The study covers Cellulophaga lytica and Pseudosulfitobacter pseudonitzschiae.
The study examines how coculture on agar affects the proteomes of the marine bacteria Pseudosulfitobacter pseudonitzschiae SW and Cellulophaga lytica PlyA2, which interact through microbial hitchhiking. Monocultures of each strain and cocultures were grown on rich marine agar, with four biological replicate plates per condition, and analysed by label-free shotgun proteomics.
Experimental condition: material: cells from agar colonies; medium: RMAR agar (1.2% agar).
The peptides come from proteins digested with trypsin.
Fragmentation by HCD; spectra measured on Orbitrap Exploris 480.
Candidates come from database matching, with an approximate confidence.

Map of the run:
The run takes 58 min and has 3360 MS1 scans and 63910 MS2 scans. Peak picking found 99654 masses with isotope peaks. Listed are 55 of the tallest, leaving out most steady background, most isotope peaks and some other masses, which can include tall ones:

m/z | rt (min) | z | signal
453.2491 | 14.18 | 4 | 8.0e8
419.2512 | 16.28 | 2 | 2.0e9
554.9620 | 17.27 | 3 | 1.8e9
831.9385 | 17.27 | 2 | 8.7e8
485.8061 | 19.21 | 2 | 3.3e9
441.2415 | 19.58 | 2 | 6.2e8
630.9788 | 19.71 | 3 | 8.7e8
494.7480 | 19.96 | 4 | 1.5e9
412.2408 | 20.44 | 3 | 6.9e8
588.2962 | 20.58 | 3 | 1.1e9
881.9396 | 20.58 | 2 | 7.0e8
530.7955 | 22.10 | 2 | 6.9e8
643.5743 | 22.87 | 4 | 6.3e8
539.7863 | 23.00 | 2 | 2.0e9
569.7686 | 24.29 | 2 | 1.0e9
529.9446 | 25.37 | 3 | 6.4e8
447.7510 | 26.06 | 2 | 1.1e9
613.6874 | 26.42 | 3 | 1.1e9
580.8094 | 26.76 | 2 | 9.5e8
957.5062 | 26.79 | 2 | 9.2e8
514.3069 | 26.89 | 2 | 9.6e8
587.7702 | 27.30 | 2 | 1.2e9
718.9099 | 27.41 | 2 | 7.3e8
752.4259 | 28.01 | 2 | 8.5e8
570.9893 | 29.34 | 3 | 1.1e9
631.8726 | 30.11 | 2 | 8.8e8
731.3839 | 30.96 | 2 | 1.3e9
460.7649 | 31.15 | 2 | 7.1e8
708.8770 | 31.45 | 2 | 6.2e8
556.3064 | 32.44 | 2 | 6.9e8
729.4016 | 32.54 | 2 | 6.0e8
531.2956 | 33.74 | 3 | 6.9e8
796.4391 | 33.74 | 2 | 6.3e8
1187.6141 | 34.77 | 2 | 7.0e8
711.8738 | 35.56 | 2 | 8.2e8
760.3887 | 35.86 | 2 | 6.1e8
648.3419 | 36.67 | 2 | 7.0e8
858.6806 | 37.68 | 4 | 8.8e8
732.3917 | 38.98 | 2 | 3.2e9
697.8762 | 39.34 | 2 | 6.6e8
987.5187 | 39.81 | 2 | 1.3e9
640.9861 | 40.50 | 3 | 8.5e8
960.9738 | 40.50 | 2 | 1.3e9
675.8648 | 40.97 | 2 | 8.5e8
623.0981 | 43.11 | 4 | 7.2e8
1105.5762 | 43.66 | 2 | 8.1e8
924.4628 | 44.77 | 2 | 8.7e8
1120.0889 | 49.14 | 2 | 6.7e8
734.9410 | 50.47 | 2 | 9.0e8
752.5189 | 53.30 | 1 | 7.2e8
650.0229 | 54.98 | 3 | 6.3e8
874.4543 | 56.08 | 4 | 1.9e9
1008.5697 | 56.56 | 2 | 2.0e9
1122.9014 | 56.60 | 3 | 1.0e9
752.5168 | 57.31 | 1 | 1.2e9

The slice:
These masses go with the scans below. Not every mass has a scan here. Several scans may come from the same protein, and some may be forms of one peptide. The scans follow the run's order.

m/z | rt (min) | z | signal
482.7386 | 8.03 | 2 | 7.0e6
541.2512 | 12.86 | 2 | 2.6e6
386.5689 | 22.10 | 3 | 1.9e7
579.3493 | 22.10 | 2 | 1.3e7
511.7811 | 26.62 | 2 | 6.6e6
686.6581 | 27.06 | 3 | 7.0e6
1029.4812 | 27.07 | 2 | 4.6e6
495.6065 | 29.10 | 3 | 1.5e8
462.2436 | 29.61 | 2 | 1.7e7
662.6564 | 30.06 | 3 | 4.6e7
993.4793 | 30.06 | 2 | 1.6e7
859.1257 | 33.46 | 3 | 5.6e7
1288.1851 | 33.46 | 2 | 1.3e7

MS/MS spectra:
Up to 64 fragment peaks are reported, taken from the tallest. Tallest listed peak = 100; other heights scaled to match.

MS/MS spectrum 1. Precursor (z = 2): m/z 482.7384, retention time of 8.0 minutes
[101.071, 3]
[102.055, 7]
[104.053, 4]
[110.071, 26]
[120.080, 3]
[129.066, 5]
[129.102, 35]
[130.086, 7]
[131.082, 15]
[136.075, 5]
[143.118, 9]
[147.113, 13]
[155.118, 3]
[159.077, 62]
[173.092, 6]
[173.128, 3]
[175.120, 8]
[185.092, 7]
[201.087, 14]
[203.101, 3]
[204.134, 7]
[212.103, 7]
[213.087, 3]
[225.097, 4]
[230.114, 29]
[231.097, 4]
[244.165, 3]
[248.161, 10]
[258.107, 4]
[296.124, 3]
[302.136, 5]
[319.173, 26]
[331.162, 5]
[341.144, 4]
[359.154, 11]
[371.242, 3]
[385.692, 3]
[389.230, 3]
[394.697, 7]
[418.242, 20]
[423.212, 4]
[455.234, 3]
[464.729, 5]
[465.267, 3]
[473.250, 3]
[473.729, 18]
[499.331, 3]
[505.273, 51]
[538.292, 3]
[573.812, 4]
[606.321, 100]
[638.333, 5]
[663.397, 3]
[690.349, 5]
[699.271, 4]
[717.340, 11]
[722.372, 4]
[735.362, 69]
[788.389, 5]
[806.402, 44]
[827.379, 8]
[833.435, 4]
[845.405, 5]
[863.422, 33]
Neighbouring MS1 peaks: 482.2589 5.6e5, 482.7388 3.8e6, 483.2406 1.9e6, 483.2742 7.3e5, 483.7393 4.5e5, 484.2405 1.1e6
Peptide: TGAETSVGSR, probability 0.99
Protein: TonB-dependent receptor plug (Celly_0308, F0RHN4)
Ion assignments: 175.12 (y1) | 319.17 (y3) | 418.24 (y4) | 505.27 (y5) | 606.32 (y6) | 735.36 (y7) | 806.40 (y8) | 863.42 (y9) | 159.08 (b2) | 230.11 (b3) | 359.15 (b4) | 788.39 (y8-H2O) | 394.70 (y8-H2O²⁺) | 845.41 (y9-H2O) | 423.21 (y9-H2O²⁺) | 212.10 (b3-H2O) | 341.14 (b4-H2O) | 131.08 (a2) | 331.16 (a4) | 473.73 (prec-H2O²⁺) | 101.07 (internal GA-CO) | 129.07 (internal GA) | 173.09 (internal AE-CO) | 201.09 (internal AE) | 203.10 (internal ET-CO) | 213.09 (internal ET-H2O) | 231.10 (internal ET) | 258.11 (internal GAE) | 302.14 (internal AET) | 102.06 (imm E)

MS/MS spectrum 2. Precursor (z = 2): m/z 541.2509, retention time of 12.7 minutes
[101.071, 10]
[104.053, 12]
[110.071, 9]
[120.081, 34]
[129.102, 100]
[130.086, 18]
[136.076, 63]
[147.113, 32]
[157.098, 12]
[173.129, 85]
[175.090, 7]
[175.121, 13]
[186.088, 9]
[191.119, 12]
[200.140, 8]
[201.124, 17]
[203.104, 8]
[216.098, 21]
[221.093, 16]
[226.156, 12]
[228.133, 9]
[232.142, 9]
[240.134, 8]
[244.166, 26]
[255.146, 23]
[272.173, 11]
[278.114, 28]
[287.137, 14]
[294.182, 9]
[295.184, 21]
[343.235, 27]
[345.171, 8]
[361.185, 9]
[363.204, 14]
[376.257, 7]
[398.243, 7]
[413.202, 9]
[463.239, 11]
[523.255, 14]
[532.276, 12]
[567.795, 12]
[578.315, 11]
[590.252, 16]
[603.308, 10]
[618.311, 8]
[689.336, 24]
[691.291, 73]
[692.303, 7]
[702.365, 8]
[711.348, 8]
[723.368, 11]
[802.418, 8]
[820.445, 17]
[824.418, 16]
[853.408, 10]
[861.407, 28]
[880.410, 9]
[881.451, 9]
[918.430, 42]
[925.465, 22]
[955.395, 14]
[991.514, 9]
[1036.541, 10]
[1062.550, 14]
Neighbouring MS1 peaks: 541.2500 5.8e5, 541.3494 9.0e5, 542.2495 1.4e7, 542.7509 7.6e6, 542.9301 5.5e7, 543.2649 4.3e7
Peptide: YGGITNDEGR, probability 0.99
Protein: TonB-dependent receptor plug (Celly_0308, F0RHN4)
Ion assignments: 175.12 (y1) | 232.14 (y2) | 361.19 (y3) | 590.25 (y5) | 691.29 (y6) | 861.41 (y8) | 918.43 (y9) | 221.09 (b2) | 278.11 (b3) | 228.13 (internal GGI) | 136.08 (imm Y)

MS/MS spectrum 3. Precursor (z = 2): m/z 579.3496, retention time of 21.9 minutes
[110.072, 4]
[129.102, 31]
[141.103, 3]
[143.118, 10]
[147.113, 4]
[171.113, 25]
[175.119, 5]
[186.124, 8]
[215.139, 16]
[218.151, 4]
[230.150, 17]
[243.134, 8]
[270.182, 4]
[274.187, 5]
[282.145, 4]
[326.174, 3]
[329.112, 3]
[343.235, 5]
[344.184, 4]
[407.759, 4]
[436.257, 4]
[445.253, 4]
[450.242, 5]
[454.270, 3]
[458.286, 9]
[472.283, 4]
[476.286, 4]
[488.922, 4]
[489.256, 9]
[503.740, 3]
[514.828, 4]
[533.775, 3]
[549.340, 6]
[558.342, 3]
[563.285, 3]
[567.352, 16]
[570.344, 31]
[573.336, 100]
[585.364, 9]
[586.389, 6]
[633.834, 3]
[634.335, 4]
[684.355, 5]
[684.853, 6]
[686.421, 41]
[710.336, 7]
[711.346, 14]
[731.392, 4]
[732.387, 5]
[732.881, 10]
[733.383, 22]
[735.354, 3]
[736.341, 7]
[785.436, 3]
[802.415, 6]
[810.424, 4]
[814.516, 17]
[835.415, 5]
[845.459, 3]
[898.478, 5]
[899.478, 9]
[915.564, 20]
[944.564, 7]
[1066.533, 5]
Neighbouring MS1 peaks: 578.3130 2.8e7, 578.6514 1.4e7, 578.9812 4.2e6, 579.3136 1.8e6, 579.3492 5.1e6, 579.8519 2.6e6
Peptide: ELTKLPTISR, probability 0.99
Protein: TonB-dependent receptor plug (Celly_0308, F0RHN4)
Ion assignments: 175.12 (y1) | 476.29 (y4) | 573.34 (y5) | 686.42 (y6) | 814.52 (y7) | 407.76 (y7²⁺) | 915.56 (y8) | 458.29 (y8²⁺) | 514.83 (y9²⁺) | 243.13 (b2) | 344.18 (b3) | 472.28 (b4) | 585.36 (b5) | 326.17 (b3-H2O) | 454.27 (b4-H2O) | 567.35 (b5-H2O) | 215.14 (a2) | 570.34 (prec-H2O²⁺) | 230.15 (internal TK) | 343.24 (internal LTK)

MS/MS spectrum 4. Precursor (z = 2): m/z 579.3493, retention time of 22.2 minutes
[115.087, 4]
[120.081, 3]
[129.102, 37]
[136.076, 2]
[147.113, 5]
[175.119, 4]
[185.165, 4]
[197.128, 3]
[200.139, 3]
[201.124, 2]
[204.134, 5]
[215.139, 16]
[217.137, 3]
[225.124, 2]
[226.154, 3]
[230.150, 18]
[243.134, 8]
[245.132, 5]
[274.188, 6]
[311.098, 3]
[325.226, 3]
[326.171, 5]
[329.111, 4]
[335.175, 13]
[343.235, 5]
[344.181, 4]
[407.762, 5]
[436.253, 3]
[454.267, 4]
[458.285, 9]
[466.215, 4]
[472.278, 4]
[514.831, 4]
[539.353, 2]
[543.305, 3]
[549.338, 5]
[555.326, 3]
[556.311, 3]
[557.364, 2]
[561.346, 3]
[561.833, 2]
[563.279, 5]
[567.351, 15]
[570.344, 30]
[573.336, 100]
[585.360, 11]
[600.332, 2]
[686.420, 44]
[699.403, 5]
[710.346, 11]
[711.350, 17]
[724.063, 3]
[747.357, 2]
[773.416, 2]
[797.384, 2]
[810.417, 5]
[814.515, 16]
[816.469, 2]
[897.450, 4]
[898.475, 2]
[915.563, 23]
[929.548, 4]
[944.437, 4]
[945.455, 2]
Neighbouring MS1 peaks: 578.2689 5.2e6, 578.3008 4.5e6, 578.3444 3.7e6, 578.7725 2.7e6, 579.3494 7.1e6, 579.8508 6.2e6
The same precursor as scan 3 and at about the same time. Shared peaks include that scan's y1, y5, y6, y7, y7²⁺, y8, y8²⁺ and y9²⁺.
Peptide: ELTKLPTISR, probability 0.99
Protein: TonB-dependent receptor plug (Celly_0308, F0RHN4)
Ion assignments: 175.12 (y1) | 573.34 (y5) | 686.42 (y6) | 814.52 (y7) | 407.76 (y7²⁺) | 915.56 (y8) | 458.29 (y8²⁺) | 514.83 (y9²⁺) | 243.13 (b2) | 344.18 (b3) | 472.28 (b4) | 585.36 (b5) | 555.33 (y5-H2O) | 556.31 (y5-NH3) | 225.12 (b2-H2O) | 326.17 (b3-H2O) | 454.27 (b4-H2O) | 567.35 (b5-H2O) | 215.14 (a2) | 557.36 (a5) | 570.34 (prec-H2O²⁺) | 201.12 (internal IS) | 230.15 (internal TK) | 325.23 (internal LTK-H2O) | 343.24 (internal LTK)

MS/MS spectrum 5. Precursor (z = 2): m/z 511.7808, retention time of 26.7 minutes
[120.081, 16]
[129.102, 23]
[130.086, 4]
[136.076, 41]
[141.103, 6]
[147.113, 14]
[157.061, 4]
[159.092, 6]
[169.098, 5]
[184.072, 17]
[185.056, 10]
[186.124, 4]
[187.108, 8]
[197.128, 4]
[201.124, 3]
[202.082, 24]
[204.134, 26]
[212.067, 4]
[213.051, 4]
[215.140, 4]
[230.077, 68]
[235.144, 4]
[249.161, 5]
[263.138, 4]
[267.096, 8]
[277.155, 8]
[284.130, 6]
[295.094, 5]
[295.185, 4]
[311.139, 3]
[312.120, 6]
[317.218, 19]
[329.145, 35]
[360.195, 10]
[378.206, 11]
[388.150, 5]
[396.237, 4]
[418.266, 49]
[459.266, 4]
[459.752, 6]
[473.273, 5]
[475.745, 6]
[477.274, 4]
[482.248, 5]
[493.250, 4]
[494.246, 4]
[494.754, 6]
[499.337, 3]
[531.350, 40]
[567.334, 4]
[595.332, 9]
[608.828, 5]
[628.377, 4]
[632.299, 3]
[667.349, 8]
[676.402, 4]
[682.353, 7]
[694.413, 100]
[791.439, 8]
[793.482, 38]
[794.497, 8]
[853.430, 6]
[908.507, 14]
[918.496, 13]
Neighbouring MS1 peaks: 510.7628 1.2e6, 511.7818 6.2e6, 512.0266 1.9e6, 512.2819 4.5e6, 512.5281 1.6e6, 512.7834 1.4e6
Peptide: NDVYLTLGK, probability 0.99
Protein: TonB-dependent receptor plug (Celly_0308, F0RHN4)
Ion assignments: 147.11 (y1) | 204.13 (y2) | 317.22 (y3) | 418.27 (y4) | 531.35 (y5) | 694.41 (y6) | 793.48 (y7) | 908.51 (y8) | 230.08 (b2) | 329.15 (b3) | 129.10 (y1-H2O) | 130.09 (y1-NH3) | 186.12 (y2-H2O) | 187.11 (y2-NH3) | 201.12 (y4-NH3²⁺) | 676.40 (y6-H2O) | 212.07 (b2-H2O) | 213.05 (b2-NH3) | 312.12 (b3-NH3) | 202.08 (a2) | 197.13 (internal LT-H2O) | 215.14 (internal LT) | 235.14 (internal VY-CO) | 249.16 (internal YL-CO) | 263.14 (internal VY) | 277.16 (internal YL) | 477.27 (internal VYLT) | 136.08 (imm Y)

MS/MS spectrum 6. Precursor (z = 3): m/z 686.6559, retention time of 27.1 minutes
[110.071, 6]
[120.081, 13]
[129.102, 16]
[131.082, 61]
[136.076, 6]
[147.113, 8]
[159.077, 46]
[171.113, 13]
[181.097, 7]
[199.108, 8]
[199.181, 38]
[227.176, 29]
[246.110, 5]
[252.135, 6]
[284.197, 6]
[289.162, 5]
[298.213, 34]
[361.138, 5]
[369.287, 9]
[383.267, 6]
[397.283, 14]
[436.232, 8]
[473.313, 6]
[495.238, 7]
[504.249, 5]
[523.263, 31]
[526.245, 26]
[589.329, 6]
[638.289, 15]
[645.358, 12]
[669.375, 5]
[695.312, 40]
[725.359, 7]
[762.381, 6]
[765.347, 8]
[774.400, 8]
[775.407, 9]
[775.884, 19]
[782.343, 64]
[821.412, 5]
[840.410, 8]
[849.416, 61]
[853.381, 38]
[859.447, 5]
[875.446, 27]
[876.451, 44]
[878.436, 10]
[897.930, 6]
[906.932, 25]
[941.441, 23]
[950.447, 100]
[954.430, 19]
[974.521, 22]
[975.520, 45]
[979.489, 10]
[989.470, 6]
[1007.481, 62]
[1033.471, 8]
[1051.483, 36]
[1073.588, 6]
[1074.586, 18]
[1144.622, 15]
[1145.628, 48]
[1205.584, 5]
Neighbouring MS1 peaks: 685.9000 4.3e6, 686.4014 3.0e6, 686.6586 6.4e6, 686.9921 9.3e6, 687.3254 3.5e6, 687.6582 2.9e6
Peptide: SASDFTRLEPTASGDSFGGR, probability 0.99
Protein: TonB-dependent receptor plug (Celly_0308, F0RHN4)
Ion assignments: 289.16 (y3) | 436.23 (y4) | 523.26 (y5) | 638.29 (y6) | 695.31 (y7) | 782.34 (y8) | 853.38 (y9) | 954.43 (y10) | 1051.48 (y11) | 526.25 (y11²⁺) | 725.36 (y14²⁺) | 775.88 (y15²⁺) | 849.42 (y16²⁺) | 906.93 (y17²⁺) | 950.45 (y18²⁺) | 159.08 (b2) | 246.11 (b3) | 361.14 (b4) | 765.35 (b7) | 878.44 (b8) | 1007.48 (b9) | 504.25 (b9²⁺) | 1205.58 (b11) | 1033.47 (y11-H2O) | 840.41 (y16-H2O²⁺) | 897.93 (y17-H2O²⁺) | 941.44 (y18-H2O²⁺) | 989.47 (b9-H2O) | 495.24 (b9-H2O²⁺) | 131.08 (a2) | 979.49 (a9) | 171.11 (internal PT-CO) | 181.10 (internal PT-H2O) | 199.11 (internal PT) | 120.08 (imm F)
Probable co-eluting peptide: IIAVVTEGDVQVK [z=2] - 147.11 (y1) | 227.18 (b2) | 298.21 (b3) | 397.28 (b4) | 645.36 (y6) | 774.40 (y7) | 875.45 (y8) | 974.52 (y9) | 1073.59 (y10) | 1144.62 (y11)

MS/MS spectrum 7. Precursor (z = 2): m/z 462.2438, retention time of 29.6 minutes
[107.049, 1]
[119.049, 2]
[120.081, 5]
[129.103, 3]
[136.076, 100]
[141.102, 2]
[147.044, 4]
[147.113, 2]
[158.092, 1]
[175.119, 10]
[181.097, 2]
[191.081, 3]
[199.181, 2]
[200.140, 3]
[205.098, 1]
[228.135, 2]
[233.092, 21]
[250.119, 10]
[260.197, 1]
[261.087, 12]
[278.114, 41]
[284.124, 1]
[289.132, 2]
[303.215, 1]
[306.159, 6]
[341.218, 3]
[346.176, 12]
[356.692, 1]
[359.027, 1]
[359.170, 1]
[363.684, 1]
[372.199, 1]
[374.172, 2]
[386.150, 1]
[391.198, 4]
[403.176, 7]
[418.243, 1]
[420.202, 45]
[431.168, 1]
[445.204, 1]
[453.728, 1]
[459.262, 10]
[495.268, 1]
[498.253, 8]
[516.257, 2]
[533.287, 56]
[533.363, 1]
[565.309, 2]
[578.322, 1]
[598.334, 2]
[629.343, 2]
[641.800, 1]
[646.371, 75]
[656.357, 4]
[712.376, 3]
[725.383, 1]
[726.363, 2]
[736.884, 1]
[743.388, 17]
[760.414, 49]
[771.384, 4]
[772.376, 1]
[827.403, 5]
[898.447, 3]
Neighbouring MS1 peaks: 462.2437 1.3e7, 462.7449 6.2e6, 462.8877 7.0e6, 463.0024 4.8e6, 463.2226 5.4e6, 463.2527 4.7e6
Peptide: YNLLNMR, probability 0.99
Protein: TonB-dependent receptor plug (Celly_0308, F0RHN4)
Ion assignments: 175.12 (y1) | 306.16 (y2) | 420.20 (y3) | 533.29 (y4) | 646.37 (y5) | 760.41 (y6) | 278.11 (b2) | 391.20 (b3) | 158.09 (y1-NH3) | 289.13 (y2-NH3) | 403.18 (y3-NH3) | 516.26 (y4-NH3) | 629.34 (y5-NH3) | 743.39 (y6-NH3) | 372.20 (y6-NH3²⁺) | 261.09 (b2-NH3) | 374.17 (b3-NH3) | 250.12 (a2) | 453.73 (prec-NH3²⁺) | 200.14 (internal NL-CO) | 228.14 (internal NL) | 341.22 (internal NLL) | 136.08 (imm Y)
Probable co-eluting peptide: NYNPADFFDRK [z=3] - 147.11 (y1) | 303.22 (y2) | 418.24 (y3) | 565.31 (y4) | 712.38 (y5) | 827.40 (y6) | 898.45 (y7)

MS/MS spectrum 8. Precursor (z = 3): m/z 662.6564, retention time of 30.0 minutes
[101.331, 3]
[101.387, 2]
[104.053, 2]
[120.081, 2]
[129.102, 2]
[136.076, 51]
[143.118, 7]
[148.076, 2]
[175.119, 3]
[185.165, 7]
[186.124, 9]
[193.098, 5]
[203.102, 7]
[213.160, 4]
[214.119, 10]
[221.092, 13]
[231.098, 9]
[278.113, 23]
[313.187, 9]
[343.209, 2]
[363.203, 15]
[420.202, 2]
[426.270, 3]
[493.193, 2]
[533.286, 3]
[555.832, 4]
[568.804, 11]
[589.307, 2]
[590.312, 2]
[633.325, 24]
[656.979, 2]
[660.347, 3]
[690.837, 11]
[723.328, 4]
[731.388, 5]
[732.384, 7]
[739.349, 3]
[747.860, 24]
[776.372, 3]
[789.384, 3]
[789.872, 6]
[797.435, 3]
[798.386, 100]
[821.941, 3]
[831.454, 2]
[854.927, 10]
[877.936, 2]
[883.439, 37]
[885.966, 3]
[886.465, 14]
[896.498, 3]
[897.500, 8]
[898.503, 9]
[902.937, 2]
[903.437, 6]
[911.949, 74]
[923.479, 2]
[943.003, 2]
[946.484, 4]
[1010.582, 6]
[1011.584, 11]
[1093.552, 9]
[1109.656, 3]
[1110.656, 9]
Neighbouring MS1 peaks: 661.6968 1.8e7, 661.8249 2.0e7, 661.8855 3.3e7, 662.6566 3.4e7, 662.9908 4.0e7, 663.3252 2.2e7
Compared with scan 2, this peptide measures about 904.46 Da heavier. Shared peaks include that scan's b2, b3 and y1.
Peptide: YGGITNDEGRYNLLNMR, probability 0.99
Protein: TonB-dependent receptor plug (Celly_0308, F0RHN4)
Ion assignments: 175.12 (y1) | 420.20 (y3) | 533.29 (y4) | 923.48 (y7) | 568.80 (y9²⁺) | 633.33 (y10²⁺) | 690.84 (y11²⁺) | 747.86 (y12²⁺) | 798.39 (y13²⁺) | 854.93 (y14²⁺) | 883.44 (y15²⁺) | 911.95 (y16²⁺) | 221.09 (b2) | 278.11 (b3) | 739.35 (y12-NH3²⁺) | 789.38 (y13-H2O²⁺) | 789.87 (y13-NH3²⁺) | 902.94 (y16-H2O²⁺) | 903.44 (y16-NH3²⁺) | 193.10 (a2) | 656.98 (prec-NH3³⁺) | 104.05 (imm M) | 136.08 (imm Y)
Probable co-eluting peptide: TEFDVAAWQQK [z=2] - 231.10 (b2) | 493.19 (b4) | 589.31 (y4) | 660.35 (y5) | 731.39 (y6)

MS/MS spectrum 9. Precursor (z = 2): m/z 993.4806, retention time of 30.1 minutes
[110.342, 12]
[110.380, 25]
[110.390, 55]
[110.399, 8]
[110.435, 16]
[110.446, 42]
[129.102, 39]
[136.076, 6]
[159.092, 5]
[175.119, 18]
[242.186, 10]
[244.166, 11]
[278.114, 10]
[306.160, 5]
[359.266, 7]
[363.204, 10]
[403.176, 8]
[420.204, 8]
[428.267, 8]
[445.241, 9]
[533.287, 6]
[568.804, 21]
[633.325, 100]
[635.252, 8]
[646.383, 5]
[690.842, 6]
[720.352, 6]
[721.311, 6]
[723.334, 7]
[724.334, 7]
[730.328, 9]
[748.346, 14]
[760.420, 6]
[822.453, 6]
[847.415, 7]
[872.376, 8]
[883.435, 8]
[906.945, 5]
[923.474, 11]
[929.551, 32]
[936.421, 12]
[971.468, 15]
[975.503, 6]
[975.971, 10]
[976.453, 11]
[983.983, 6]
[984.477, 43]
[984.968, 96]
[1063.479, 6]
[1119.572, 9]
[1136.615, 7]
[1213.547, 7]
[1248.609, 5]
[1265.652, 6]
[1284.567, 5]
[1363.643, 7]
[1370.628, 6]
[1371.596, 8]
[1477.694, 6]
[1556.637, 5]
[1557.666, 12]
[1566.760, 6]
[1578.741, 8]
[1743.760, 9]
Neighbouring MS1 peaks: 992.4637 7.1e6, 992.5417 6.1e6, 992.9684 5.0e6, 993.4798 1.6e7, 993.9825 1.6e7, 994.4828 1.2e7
Same neutral mass as scan 8, in a different charge state and at about the same time. Recurring here: that scan's y1, y3, y4, y7, y9²⁺, y10²⁺, y11²⁺ and y15²⁺.
Peptide: YGGITNDEGRYNLLNMR, probability 0.99
Protein: TonB-dependent receptor plug (Celly_0308, F0RHN4)
Ion assignments: 175.12 (y1) | 306.16 (y2) | 420.20 (y3) | 533.29 (y4) | 760.42 (y6) | 923.47 (y7) | 1136.62 (y9) | 568.80 (y9²⁺) | 1265.65 (y10) | 633.33 (y10²⁺) | 690.84 (y11²⁺) | 883.44 (y15²⁺) | 278.11 (b3) | 721.31 (b7) | 1063.48 (b10) | 1566.76 (b14) | 403.18 (y3-NH3) | 1119.57 (y9-NH3) | 1248.61 (y10-NH3) | 1363.64 (y11-NH3) | 1477.69 (y12-NH3) | 1578.74 (y13-NH3) | 984.48 (prec-H2O²⁺) | 984.97 (prec-NH3²⁺) | 136.08 (imm Y)

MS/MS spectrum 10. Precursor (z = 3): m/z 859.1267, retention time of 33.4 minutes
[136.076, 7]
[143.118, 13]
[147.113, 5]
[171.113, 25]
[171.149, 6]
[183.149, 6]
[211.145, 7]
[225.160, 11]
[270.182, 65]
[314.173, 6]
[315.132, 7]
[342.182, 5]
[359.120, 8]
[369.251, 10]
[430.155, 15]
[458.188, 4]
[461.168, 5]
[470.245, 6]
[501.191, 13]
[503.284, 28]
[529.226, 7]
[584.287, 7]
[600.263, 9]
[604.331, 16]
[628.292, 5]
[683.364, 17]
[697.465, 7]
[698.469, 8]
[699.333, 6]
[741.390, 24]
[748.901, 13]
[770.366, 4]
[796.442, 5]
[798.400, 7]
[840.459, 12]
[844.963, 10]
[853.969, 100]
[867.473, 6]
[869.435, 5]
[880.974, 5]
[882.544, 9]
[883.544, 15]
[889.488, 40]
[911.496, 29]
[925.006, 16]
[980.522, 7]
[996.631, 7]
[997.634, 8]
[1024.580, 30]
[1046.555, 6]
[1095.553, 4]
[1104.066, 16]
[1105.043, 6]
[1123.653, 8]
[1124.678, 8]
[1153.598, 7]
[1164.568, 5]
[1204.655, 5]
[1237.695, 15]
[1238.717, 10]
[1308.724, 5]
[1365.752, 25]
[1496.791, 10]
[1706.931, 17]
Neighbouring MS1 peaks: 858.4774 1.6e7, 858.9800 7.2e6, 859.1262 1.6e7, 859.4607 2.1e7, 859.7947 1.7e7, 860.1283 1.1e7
Peptide: GLVVDDQAAPLMGANVIAVHTPTGTK, probability 0.99
Protein: TonB-dependent receptor plug (Celly_0308, F0RHN4)
Ion assignments: 147.11 (y1) | 503.28 (y5) | 604.33 (y6) | 741.39 (y7) | 840.46 (y8) | 911.50 (y9) | 1024.58 (y10) | 1123.65 (y11) | 1237.70 (y12) | 1308.72 (y13) | 1365.75 (y14) | 1496.79 (y15) | 748.90 (y15²⁺) | 1706.93 (y17) | 853.97 (y17²⁺) | 889.49 (y18²⁺) | 925.01 (y19²⁺) | 1046.56 (y21²⁺) | 1104.07 (y22²⁺) | 1153.60 (y23²⁺) | 171.11 (b2) | 270.18 (b3) | 369.25 (b4) | 798.40 (b8) | 869.44 (b9) | 796.44 (y16-H2O²⁺) | 844.96 (y17-H2O²⁺) | 880.97 (y18-NH3²⁺) | 980.52 (y20-NH3²⁺) | 1095.55 (y22-NH3²⁺) | 143.12 (a2) | 183.15 (internal PL-CO) | 211.15 (internal PL) | 314.17 (internal VVD) | 315.13 (internal DQA) | 359.12 (internal DDQ) | 430.16 (internal DDQA) | 458.19 (internal VDDQ) | 470.25 (internal PLMGA) | 584.29 (internal PLMGAN)

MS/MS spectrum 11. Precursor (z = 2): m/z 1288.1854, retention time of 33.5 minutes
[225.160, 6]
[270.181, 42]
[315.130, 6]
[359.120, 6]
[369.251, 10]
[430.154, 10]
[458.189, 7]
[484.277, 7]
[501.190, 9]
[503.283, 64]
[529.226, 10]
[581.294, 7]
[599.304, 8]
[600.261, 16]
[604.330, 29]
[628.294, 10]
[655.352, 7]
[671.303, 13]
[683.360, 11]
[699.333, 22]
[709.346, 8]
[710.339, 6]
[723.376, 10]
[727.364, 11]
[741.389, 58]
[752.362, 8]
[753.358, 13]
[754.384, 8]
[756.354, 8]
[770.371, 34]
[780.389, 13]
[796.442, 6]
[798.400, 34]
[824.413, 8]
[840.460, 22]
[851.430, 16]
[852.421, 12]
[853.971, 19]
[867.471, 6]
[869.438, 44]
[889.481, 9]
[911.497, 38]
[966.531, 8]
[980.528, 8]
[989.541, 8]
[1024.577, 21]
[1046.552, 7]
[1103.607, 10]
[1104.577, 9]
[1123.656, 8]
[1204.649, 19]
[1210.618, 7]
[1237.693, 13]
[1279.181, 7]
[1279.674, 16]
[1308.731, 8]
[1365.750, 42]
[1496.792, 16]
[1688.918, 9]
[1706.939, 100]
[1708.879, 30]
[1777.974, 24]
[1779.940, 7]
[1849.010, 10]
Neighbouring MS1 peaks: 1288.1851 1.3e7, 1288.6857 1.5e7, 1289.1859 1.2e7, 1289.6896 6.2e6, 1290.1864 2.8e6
The same neutral mass as scan 10, at another charge and at about the same time. The peaks in common include scan 10's y12, y13, y14, y15, y17, y17²⁺, y18²⁺ and y21²⁺.
Peptide: GLVVDDQAAPLMGANVIAVHTPTGTK, probability 0.99
Protein: TonB-dependent receptor plug (Celly_0308, F0RHN4)
Ion assignments: 503.28 (y5) | 604.33 (y6) | 741.39 (y7) | 840.46 (y8) | 911.50 (y9) | 1024.58 (y10) | 1123.66 (y11) | 1237.69 (y12) | 1308.73 (y13) | 1365.75 (y14) | 1496.79 (y15) | 1706.94 (y17) | 853.97 (y17²⁺) | 1777.97 (y18) | 889.48 (y18²⁺) | 1849.01 (y19) | 1046.55 (y21²⁺) | 270.18 (b3) | 369.25 (b4) | 484.28 (b5) | 599.30 (b6) | 727.36 (b7) | 798.40 (b8) | 869.44 (b9) | 1210.62 (b12) | 723.38 (y7-H2O) | 796.44 (y16-H2O²⁺) | 1688.92 (y17-H2O) | 980.53 (y20-NH3²⁺) | 581.29 (b6-H2O) | 709.35 (b7-H2O) | 710.34 (b7-NH3) | 780.39 (b8-H2O) | 851.43 (b9-H2O) | 852.42 (b9-NH3) | 1279.18 (prec-H2O²⁺) | 1279.67 (prec-NH3²⁺) | 315.13 (internal DQA) | 359.12 (internal DDQ) | 458.19 (internal VDDQ)

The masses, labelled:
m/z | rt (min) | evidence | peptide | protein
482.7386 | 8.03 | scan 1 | TGAETSVGSR | TonB-dependent receptor plug (F0RHN4)
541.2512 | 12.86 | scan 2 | YGGITNDEGR | TonB-dependent receptor plug (F0RHN4)
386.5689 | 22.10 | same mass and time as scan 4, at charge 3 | ELTKLPTISR | TonB-dependent receptor plug (F0RHN4)
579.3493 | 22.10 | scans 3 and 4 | ELTKLPTISR | TonB-dependent receptor plug (F0RHN4)
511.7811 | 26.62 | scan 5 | NDVYLTLGK | TonB-dependent receptor plug (F0RHN4)
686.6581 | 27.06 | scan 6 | SASDFTRLEPTASGDSFGGR | TonB-dependent receptor plug (F0RHN4)
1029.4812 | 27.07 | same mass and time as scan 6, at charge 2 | SASDFTRLEPTASGDSFGGR | TonB-dependent receptor plug (F0RHN4)
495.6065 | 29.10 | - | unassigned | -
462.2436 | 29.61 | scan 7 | YNLLNMR | TonB-dependent receptor plug (F0RHN4)
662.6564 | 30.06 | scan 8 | YGGITNDEGRYNLLNMR | TonB-dependent receptor plug (F0RHN4)
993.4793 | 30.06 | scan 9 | YGGITNDEGRYNLLNMR | TonB-dependent receptor plug (F0RHN4)
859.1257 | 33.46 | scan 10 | GLVVDDQAAPLMGANVIAVHTPTGTK | TonB-dependent receptor plug (F0RHN4)
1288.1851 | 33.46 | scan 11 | GLVVDDQAAPLMGANVIAVHTPTGTK | TonB-dependent receptor plug (F0RHN4)

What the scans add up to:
- Scans 1, 2, 3, 4, 5, 6, 7, 8, 9, 10 and 11: 8 peptides of TonB-dependent receptor plug (Celly_0308, F0RHN4). These scans cover residues 29-71, 91-99 and 132-171 of its 1051 residues.